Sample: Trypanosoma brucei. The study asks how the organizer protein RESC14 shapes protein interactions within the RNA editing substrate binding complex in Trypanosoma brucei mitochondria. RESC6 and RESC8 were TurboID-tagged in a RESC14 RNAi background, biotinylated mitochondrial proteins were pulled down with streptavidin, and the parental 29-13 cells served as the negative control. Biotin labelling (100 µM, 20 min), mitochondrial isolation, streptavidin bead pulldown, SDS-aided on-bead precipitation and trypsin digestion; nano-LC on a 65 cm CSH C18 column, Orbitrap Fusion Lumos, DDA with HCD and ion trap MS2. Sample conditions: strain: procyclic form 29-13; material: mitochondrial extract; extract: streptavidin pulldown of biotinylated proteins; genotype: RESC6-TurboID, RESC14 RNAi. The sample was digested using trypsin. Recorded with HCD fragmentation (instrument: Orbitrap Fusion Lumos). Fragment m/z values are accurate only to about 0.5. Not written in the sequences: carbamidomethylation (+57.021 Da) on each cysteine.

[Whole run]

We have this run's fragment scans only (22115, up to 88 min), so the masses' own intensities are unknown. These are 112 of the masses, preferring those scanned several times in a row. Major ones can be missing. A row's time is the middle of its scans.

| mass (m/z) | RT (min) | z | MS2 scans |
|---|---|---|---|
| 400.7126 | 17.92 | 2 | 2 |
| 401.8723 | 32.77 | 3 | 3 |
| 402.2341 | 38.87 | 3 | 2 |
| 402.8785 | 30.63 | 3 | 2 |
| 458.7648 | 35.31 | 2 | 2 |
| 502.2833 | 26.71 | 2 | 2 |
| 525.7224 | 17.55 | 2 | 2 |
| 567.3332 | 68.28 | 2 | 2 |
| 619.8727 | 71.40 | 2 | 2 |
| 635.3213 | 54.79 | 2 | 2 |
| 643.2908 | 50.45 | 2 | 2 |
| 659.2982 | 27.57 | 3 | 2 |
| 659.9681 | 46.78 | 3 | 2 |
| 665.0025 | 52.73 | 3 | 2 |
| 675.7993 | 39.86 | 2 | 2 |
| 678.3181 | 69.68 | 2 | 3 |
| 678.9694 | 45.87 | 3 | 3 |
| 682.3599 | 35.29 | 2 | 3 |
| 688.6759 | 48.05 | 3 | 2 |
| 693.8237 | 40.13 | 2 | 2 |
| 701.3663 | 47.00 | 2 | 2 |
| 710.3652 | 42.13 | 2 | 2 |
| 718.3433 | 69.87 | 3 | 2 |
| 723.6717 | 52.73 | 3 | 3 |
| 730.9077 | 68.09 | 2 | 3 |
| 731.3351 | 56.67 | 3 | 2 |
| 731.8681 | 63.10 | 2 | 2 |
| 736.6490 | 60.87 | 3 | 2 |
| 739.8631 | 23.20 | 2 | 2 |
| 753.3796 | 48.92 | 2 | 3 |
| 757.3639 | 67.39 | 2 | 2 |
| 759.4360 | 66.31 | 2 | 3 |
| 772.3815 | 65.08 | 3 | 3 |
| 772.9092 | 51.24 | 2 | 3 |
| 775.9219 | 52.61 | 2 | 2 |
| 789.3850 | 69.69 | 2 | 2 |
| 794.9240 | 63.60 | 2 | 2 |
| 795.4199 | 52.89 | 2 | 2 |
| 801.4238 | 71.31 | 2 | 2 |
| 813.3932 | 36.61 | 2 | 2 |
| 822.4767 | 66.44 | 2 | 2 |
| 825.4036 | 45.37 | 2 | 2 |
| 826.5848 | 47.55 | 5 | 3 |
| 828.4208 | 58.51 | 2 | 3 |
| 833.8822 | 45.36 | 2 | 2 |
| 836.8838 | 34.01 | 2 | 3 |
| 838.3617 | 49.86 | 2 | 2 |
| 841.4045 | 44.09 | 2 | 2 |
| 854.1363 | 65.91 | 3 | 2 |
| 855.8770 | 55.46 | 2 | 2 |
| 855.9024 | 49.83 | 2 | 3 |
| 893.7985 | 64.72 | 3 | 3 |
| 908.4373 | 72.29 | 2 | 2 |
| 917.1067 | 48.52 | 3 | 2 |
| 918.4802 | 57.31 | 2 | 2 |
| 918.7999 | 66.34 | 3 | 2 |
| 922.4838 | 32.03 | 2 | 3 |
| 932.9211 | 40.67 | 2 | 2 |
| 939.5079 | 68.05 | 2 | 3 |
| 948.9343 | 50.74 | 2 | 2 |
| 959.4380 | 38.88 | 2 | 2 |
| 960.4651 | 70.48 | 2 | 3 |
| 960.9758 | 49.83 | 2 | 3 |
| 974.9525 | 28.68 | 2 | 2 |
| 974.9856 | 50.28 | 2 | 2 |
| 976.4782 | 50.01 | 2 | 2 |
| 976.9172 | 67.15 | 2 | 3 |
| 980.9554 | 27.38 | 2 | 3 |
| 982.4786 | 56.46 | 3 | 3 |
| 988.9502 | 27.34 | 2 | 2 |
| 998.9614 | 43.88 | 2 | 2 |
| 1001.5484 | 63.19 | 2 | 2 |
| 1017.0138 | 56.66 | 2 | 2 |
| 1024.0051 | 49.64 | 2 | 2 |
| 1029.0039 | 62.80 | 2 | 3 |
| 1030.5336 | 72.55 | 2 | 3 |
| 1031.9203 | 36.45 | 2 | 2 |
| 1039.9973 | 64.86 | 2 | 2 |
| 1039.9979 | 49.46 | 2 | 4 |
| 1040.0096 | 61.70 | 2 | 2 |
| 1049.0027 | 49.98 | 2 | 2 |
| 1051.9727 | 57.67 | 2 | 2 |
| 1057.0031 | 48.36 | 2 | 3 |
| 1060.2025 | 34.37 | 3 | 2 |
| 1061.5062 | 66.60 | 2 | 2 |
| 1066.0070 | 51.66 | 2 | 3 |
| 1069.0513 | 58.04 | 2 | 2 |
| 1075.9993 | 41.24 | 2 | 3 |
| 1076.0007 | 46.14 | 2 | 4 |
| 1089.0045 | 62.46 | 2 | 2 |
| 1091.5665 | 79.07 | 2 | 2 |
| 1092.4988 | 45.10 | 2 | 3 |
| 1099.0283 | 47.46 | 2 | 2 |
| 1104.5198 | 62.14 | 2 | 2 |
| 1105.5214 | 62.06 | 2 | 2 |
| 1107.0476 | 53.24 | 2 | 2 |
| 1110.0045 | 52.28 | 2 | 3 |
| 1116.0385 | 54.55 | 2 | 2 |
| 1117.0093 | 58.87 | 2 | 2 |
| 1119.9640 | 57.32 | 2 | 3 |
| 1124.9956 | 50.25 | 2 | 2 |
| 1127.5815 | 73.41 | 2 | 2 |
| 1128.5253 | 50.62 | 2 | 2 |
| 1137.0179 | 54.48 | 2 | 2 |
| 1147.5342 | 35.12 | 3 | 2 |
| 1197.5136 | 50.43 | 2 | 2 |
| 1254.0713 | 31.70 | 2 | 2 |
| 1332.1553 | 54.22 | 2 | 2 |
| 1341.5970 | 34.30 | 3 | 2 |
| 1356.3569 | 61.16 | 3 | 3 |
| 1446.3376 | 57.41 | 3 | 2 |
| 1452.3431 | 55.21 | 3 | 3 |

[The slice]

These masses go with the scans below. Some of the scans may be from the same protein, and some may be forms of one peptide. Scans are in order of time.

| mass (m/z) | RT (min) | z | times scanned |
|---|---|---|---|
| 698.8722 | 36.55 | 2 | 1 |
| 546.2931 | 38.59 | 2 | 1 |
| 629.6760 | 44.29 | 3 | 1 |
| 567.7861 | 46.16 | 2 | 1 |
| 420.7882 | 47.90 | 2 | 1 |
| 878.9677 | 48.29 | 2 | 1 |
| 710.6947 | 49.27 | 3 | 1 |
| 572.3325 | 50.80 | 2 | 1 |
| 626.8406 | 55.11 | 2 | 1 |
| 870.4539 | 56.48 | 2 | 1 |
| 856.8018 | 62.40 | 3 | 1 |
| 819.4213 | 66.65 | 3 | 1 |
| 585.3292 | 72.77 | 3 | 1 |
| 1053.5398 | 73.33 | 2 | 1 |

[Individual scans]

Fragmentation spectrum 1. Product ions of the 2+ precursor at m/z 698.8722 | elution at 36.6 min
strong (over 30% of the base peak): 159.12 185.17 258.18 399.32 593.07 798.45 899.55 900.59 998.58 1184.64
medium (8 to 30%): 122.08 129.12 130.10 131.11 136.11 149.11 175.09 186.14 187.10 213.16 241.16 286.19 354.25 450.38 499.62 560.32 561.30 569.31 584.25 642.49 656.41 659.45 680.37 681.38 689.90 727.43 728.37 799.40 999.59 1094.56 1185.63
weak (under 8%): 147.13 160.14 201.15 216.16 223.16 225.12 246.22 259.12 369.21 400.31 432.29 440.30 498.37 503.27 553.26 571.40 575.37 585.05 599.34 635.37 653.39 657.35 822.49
Ranking:
- IVWVTAASHQER (99%)
From: Superoxide dismutase, putative (Tb06.4F7.290, Q586A1)
Explained peaks: y1 = 175.09, y3 = 432.29, y4 = 569.31, y5 = 656.41, y6 = 727.43, y7 = 798.45, y8 = 899.55, y8^2 = 450.38, y9 = 998.58, y10 = 1184.64, y10^2 = 593.07, b2 = 213.16, b3 = 399.32, b4 = 498.37, b5 = 599.34, y2-18 = 286.19, b6-17 = 653.39, a2 = 185.17, a5 = 571.40, y11^2 or a6 = 642.49, precursor-18^2 = 689.90, imm. W = 159.12, b3+i = 400.31, y5+i = 657.35, y6+i = 728.37, y7+i = 799.40, y8+i = 900.59, y9+i = 999.59, y10+i = 1185.63

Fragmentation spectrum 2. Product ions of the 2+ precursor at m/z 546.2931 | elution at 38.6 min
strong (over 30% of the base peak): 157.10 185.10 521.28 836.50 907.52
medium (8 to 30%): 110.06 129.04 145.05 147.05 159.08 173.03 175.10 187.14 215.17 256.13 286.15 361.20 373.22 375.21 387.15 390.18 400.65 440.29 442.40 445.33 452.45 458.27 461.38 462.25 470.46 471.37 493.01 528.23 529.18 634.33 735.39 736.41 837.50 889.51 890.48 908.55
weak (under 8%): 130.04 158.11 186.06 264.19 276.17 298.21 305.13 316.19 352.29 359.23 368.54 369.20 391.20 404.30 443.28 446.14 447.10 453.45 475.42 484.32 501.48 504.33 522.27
Ranking:
- ALATTIMNEK (99%)
From: Uncharacterized protein (Tb10.6k15.1120, Q38A46)
Explained peaks: y1 = 147.05, y2 = 276.17, y3 = 390.18, y4 = 521.28, y5 = 634.33, y6 = 735.39, y7 = 836.50, y8 = 907.52, b2 = 185.10, b3 = 256.13, b5 = 458.27, y1-18 = 129.04, y3-17 = 373.22, y4-17 = 504.33, y6-18^2 = 359.23, b5-18 = 440.29, a2 = 157.10, y4+i = 522.27, y6+i = 736.41, y7+i = 837.50, y8+i = 908.55

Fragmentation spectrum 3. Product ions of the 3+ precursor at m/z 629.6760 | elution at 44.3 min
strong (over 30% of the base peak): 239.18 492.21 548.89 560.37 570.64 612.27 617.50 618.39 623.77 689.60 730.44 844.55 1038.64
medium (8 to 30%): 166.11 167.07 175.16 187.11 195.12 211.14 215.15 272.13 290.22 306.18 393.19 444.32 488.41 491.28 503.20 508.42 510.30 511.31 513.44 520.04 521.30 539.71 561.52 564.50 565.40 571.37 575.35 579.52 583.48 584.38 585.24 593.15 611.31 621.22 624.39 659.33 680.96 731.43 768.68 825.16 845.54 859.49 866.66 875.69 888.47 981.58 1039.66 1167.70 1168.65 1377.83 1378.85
Ranking:
- HTLGTPLEGHNLETVIR (99%)
From: Superoxide dismutase, putative (Tb06.4F7.290, Q586A1)
Explained peaks: y1 = 175.16, y4 = 488.41, y5 = 617.50, y6 = 730.44, y7 = 844.55, y8 = 981.58, y8^2 = 491.28, y9 = 1038.64, y9^2 = 520.04, y10 = 1167.70, y12 = 1377.83, y12^2 = 689.60, y14^2 = 768.68, y15^2 = 825.16, y16^2 = 875.69, b2 = 239.18, b5 = 510.30, b11^2 = 579.52, y10-18^2 = 575.35, y16-18^2 = 866.66, b10-18^2 = 513.44, a2 = 211.14, y10^2 or y16^3 = 584.38, precursor-18^3 = 623.77, y6+i = 731.43, y7+i = 845.54, y9+i = 1039.66, y10+i = 1168.65, y12+i = 1378.85

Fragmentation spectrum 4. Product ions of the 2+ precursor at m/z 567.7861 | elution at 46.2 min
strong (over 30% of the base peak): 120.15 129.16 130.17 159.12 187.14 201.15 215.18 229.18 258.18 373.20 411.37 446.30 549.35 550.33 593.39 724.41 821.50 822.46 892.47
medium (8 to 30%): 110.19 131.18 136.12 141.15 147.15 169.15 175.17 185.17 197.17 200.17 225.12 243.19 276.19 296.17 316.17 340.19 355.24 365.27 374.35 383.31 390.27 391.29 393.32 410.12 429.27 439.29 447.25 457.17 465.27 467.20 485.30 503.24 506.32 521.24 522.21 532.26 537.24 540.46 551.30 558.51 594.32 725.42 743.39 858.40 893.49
Ranking:
- EIAPMFPSSR (99%)
From: Uncharacterized protein (Tb10.6k15.1120, Q38A46)
Explained peaks: y1 = 175.17, y4 = 446.30, y5 = 593.39, y6 = 724.41, y7 = 821.50, y8 = 892.47, b2 = 243.19, y4-17 = 429.27, b2-18 = 225.12, b3-18 = 296.17, b4-18 = 393.32, a2 = 215.18, a4 = 383.31, b4 or y7^2 = 411.37, imm. F = 120.15, y4+i = 447.25, y5+i = 594.32, y6+i = 725.42, y7+i = 822.46, y8+i = 893.49

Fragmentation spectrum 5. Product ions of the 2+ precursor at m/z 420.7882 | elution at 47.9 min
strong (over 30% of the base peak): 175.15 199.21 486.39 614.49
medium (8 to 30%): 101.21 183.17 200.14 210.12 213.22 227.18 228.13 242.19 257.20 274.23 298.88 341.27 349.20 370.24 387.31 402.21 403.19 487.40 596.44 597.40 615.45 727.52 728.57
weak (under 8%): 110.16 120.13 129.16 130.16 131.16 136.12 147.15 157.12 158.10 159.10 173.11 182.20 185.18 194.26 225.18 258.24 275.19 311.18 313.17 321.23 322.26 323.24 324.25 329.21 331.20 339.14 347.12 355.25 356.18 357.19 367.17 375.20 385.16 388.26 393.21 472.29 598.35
Ranking:
- LLQVLVR (99%)
From: Uncharacterized protein (Tb10.6k15.1120, Q38A46)
Explained peaks: y1 = 175.15, y2 = 274.23, y3 = 387.31, y4 = 486.39, y5 = 614.49, y6 = 727.52, b2 = 227.18, b3 = 355.25, y1-18 = 157.12, y1-17 = 158.10, y2-17 = 257.20, y3-17 = 370.24, y5-18 = 596.44, y5-17 = 597.40, a2 = 199.21, y3+i = 388.26, y4+i = 487.40, y5-17+i = 598.35, y5+i = 615.45, y6+i = 728.57

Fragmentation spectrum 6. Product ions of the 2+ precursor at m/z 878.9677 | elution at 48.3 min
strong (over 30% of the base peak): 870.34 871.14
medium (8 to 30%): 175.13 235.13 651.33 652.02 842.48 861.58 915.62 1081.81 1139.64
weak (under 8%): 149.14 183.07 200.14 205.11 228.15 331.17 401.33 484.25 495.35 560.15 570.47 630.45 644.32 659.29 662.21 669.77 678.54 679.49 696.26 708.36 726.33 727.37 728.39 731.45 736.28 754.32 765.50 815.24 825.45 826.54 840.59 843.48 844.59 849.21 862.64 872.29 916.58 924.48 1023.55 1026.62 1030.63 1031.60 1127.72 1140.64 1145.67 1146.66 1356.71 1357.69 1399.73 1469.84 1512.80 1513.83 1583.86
Ranking:
- QVLDRDDAISNELLR (99%)
From: Uncharacterized protein (Tb10.6k15.1120, Q38A46)
Explained peaks: y1 = 175.13, y3 = 401.33, y5 = 644.32, y6 = 731.45, y8 = 915.62, y9 = 1030.63, y10 = 1145.67, y11^2 = 651.33, y13^2 = 765.50, b2 = 228.15, b6 = 727.37, b7 = 842.48, b9 = 1026.62, b12 = 1356.71, b13 = 1469.84, y10-18 = 1127.72, y12-17 = 1399.73, y13-17 = 1512.80, b7-17 = 825.45, a2 = 200.14, precursor-18^2 = 870.34, b6+i = 728.39, b7+i = 843.48, y8+i = 916.58, y9+i = 1031.60, y10+i = 1146.66, b12+i = 1357.69, y13-17+i = 1513.83

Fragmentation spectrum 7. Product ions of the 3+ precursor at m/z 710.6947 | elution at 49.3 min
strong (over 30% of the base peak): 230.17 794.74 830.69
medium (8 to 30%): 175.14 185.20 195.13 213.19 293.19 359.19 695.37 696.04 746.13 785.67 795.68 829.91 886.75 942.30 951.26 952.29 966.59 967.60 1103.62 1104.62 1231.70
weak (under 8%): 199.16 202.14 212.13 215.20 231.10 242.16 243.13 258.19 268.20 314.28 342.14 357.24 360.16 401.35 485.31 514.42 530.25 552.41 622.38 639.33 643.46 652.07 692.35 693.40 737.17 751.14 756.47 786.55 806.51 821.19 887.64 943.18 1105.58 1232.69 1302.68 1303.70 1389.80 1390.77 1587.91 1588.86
Ranking:
- TQEIAPTSAQHCYELLLR (99%)
From: Uncharacterized protein (Tb10.6k15.1120, Q38A46)
Explained peaks: y1 = 175.14, y3 = 401.35, y4 = 514.42, y5 = 643.46, y6 = 806.51, y7 = 966.59, y8 = 1103.62, y8^2 = 552.41, y9 = 1231.70, y10 = 1302.68, y10^2 = 652.07, y11 = 1389.80, y11^2 = 695.37, y12^2 = 746.13, y13 = 1587.91, y13^2 = 794.74, y14^2 = 829.91, y15^2 = 886.75, y16^2 = 951.26, b2 = 230.17, b3 = 359.19, y13-18^2 = 785.67, y16-18^2 = 942.30, b2-18 = 212.13, b2-17 = 213.19, b3-17 = 342.14, b6-18 = 622.38, a2 = 202.14, b3+i = 360.16, y7+i = 967.60, y8+i = 1104.62, y9+i = 1232.69, y10+i = 1303.70, y11+i = 1390.77, y13+i = 1588.86

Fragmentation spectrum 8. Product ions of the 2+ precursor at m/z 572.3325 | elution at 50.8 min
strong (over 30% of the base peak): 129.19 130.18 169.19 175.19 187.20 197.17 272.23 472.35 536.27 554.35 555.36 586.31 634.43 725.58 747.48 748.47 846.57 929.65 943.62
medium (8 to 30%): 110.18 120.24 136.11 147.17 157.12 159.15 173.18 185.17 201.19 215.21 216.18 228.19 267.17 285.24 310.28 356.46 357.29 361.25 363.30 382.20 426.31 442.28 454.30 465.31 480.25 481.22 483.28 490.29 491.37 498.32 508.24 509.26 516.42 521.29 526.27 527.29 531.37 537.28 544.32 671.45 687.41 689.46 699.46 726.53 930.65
Ranking:
- LSPVLLCVSR (99%)
From: Cytoskeleton-associated protein CAP5.5, putative (Tb04.1D20.740, Q57XZ9)
Explained peaks: y1 = 175.19, y3 = 361.25, y4 = 521.29, y5 = 634.43, y6 = 747.48, y7 = 846.57, y8 = 943.62, y8^2 = 472.35, b2 = 201.19, y1-18 = 157.12, a2 = 173.18, y6+i = 748.47

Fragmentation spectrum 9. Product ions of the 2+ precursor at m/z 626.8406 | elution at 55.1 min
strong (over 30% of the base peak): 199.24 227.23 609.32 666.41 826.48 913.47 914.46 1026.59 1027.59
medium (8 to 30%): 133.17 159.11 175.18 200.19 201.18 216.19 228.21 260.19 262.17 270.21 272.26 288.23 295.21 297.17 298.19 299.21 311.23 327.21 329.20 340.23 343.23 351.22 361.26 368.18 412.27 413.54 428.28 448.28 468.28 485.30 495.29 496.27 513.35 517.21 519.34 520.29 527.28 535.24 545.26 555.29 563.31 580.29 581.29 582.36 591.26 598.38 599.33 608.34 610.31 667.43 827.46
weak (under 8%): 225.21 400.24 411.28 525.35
Ranking:
- LLLSCFASVSR (99%)
From: Uncharacterized protein (Tb10.6k15.1120, Q38A46)
Explained peaks: y1 = 175.18, y2 = 262.17, y3 = 361.26, y4 = 448.28, y5 = 519.34, y5^2 = 260.19, y6 = 666.41, y7 = 826.48, y8 = 913.47, y9 = 1026.59, b2 = 227.23, b3 = 340.23, y3-18 = 343.23, a2 = 199.24, y5+i = 520.29, y6+i = 667.43, y7+i = 827.46, y8+i = 914.46, y9+i = 1027.59

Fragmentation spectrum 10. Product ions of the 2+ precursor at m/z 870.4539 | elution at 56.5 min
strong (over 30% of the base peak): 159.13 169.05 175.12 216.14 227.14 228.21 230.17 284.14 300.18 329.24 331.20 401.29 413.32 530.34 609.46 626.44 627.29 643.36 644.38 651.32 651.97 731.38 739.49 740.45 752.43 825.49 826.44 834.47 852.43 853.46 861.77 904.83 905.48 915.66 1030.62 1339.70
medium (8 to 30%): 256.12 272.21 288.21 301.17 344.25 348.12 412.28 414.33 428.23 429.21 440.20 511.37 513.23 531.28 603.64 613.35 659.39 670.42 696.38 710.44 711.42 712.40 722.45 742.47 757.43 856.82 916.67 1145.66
Relative to scan 6, this peptide measures about 17.03 Da lighter. Recurring here: that scan's y1, y3, y5, y6, y8, y9, y10 and y11^2. Moved by the same mass: that scan's b6 to 710.44, b7 to 825.49, b12 to 1339.70.
Ranking:
- (pyro)-QVLDRDDAISNELLR (99%)
From: Uncharacterized protein (Tb10.6k15.1120, Q38A46)
Explained peaks: y1 = 175.12, y2 = 288.21, y3 = 401.29, y4 = 530.34, y5 = 644.38, y6 = 731.38, y8 = 915.66, y9 = 1030.62, y10 = 1145.66, y11^2 = 651.32, b6 = 710.44, b7 = 825.49, b7^2 = 413.32, b12 = 1339.70, b12^2 = 670.42, y4-17 = 513.23, precursor-18^2 = 861.77, b7+i = 826.44, y8+i = 916.67

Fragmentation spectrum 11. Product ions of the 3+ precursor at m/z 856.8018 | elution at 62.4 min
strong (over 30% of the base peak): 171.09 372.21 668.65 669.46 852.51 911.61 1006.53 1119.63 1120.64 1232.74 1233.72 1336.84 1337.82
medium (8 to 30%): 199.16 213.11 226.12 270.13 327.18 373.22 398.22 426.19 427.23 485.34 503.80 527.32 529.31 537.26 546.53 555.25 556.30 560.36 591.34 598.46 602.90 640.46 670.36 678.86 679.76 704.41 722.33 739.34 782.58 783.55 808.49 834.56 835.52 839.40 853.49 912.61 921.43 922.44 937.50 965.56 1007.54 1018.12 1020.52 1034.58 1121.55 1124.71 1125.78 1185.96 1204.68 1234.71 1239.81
Ranking:
- VVAQMPAHGDLIPDGGVEIALLPQK (99%)
From: Uncharacterized protein (Tb10.6k15.1120, Q38A46)
Explained peaks: y3 = 372.21, y4 = 485.34, y5 = 598.46, y6 = 669.46, y7 = 782.58, y8 = 911.61, y11 = 1124.71, y12 = 1239.81, y13 = 1336.84, y13^2 = 668.65, y16^2 = 839.40, y20^2 = 1020.52, y23^2 = 1185.96, b2 = 199.16, b3 = 270.13, b4 = 398.22, b5 = 529.31, b8 = 834.56, b10 = 1006.53, b10^2 = 503.80, b11 = 1119.63, b11^2 = 560.36, b12 = 1232.74, a2 = 171.09, y3+i = 373.22, y6+i = 670.36, y7+i = 783.55, y8+i = 912.61, b10+i = 1007.54, b11+i = 1120.64, y11+i = 1125.78, b12+i = 1233.72, y13+i = 1337.82

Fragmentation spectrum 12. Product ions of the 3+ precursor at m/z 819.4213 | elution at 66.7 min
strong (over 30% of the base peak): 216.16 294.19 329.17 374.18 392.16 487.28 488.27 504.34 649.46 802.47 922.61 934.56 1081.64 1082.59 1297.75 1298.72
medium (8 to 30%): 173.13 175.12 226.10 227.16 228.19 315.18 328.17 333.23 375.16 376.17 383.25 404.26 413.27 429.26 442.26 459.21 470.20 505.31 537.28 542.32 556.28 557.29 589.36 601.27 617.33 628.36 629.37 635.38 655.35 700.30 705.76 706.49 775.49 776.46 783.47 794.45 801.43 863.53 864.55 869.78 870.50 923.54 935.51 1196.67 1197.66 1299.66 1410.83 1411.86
Ranking:
- EDM(ox)LNVTNIITNCPHALPIFK (99%)
From: Uncharacterized protein (Tb10.6k15.1120, Q38A46)
Explained peaks: y2 = 294.19, y4 = 504.34, y5 = 617.33, y7^2 = 413.27, y8 = 922.61, y10 = 1196.67, y11 = 1297.75, y11^2 = 649.46, y12 = 1410.83, y20^3 = 776.46, b3 = 392.16, b3-18 = 374.18, b4-18 = 487.28, b5-18 = 601.27, b6-18 = 700.30, b7-18 = 801.43, b3-18+i = 375.16, y8+i = 923.54, y10+i = 1197.66, y11+i = 1298.72, y12+i = 1411.86

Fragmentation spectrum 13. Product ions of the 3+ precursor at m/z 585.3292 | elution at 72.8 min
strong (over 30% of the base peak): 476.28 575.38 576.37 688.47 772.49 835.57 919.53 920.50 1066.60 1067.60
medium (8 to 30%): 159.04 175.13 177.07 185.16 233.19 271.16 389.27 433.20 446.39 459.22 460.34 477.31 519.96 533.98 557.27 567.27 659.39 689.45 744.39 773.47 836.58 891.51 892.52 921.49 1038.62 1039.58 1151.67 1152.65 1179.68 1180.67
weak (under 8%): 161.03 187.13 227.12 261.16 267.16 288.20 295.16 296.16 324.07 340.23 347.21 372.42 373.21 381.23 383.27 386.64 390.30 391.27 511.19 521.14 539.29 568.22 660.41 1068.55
Ranking:
- FERPELFFLVSTLR (99%)
From: Uncharacterized protein (Tb10.6k15.1120, Q38A46)
Explained peaks: y1 = 175.13, y3 = 389.27, y4 = 476.28, y5 = 575.38, y6 = 688.47, y7 = 835.57, b3 = 433.20, b5 = 659.39, b6 = 772.49, b7 = 919.53, b7^2 = 460.34, b8 = 1066.60, b8^2 = 533.98, b9 = 1179.68, y2-17 = 271.16, y4-17 = 459.22, y4+i = 477.31, y5+i = 576.37, b5+i = 660.41, y6+i = 689.45, b6+i = 773.47, y7+i = 836.58, b7+i = 920.50, b8+i = 1067.60, b9+i = 1180.67

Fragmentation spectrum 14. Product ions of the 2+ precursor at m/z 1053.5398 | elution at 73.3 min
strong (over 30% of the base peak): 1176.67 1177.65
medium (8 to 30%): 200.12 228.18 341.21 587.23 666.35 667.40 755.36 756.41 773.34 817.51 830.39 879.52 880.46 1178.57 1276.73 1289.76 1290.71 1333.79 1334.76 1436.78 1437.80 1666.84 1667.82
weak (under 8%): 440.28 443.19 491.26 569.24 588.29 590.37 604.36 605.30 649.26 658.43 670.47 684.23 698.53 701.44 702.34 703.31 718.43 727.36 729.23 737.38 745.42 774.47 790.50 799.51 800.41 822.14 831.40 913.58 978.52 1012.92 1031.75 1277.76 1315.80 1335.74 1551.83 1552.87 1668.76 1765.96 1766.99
Ranking:
- NILVDDFLPTVGGVPCYAR (99%)
From: Cytoskeleton-associated protein CAP5.5, putative (Tb04.1D20.740, Q57XZ9)
Explained peaks: y4 = 569.24, y5 = 666.35, y8 = 879.52, y9 = 978.52, y11 = 1176.67, y12 = 1289.76, y13 = 1436.78, y14 = 1551.83, y15 = 1666.84, y16 = 1765.96, b2 = 228.18, b3 = 341.21, b4 = 440.28, b6 = 670.47, b7 = 817.51, y5-17 = 649.26, b7-18 = 799.51, b7-17 = 800.41, b8-17 = 913.58, a2 = 200.12, y5+i = 667.40, y8+i = 880.46, y11+i = 1177.65, y12+i = 1290.71, y13+i = 1437.80, y14+i = 1552.87, y15+i = 1667.82, y16+i = 1766.99

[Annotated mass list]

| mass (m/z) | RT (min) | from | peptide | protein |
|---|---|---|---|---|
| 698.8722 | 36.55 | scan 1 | IVWVTAASHQER | Tb06.4F7.290 |
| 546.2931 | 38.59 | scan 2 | ALATTIMNEK | Uncharacterized protein (Q38A46) |
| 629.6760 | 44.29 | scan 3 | HTLGTPLEGHNLETVIR | Tb06.4F7.290 |
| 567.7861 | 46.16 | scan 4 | EIAPMFPSSR | Uncharacterized protein (Q38A46) |
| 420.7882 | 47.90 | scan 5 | LLQVLVR | Uncharacterized protein (Q38A46) |
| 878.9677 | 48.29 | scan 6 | QVLDRDDAISNELLR | Uncharacterized protein (Q38A46) |
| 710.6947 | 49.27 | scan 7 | TQEIAPTSAQHCYELLLR | Uncharacterized protein (Q38A46) |
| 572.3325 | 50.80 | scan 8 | LSPVLLCVSR | Tb04.1D20.740 |
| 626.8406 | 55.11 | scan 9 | LLLSCFASVSR | Uncharacterized protein (Q38A46) |
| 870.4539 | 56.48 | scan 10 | (pyro)-QVLDRDDAISNELLR | Uncharacterized protein (Q38A46) |
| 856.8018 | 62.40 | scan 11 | VVAQMPAHGDLIPDGGVEIALLPQK | Uncharacterized protein (Q38A46) |
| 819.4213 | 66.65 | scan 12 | EDM(ox)LNVTNIITNCPHALPIFK | Uncharacterized protein (Q38A46) |
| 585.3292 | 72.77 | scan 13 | FERPELFFLVSTLR | Uncharacterized protein (Q38A46) |
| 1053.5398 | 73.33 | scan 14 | NILVDDFLPTVGGVPCYAR | Tb04.1D20.740 |

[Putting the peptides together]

- Scans 1 and 3: 2 peptides of Superoxide dismutase, putative (Tb06.4F7.290, Q586A1). These scans cover residues 95-111 and 173-184 of its 263 residues.
- Scans 2, 4, 5, 6, 7, 9, 10, 11, 12 and 13: 9 peptides of Uncharacterized protein (Tb10.6k15.1120, Q38A46). These scans cover residues 7-13, 45-65, 74-84, 131-145, 147-171, 181-194, 506-515, 560-577 and 627-636 of its 957 residues.
- Scans 8 and 14: 2 peptides of Cytoskeleton-associated protein CAP5.5, putative (Tb04.1D20.740, Q57XZ9). These scans cover residues 319-337 and 572-581 of its 853 residues.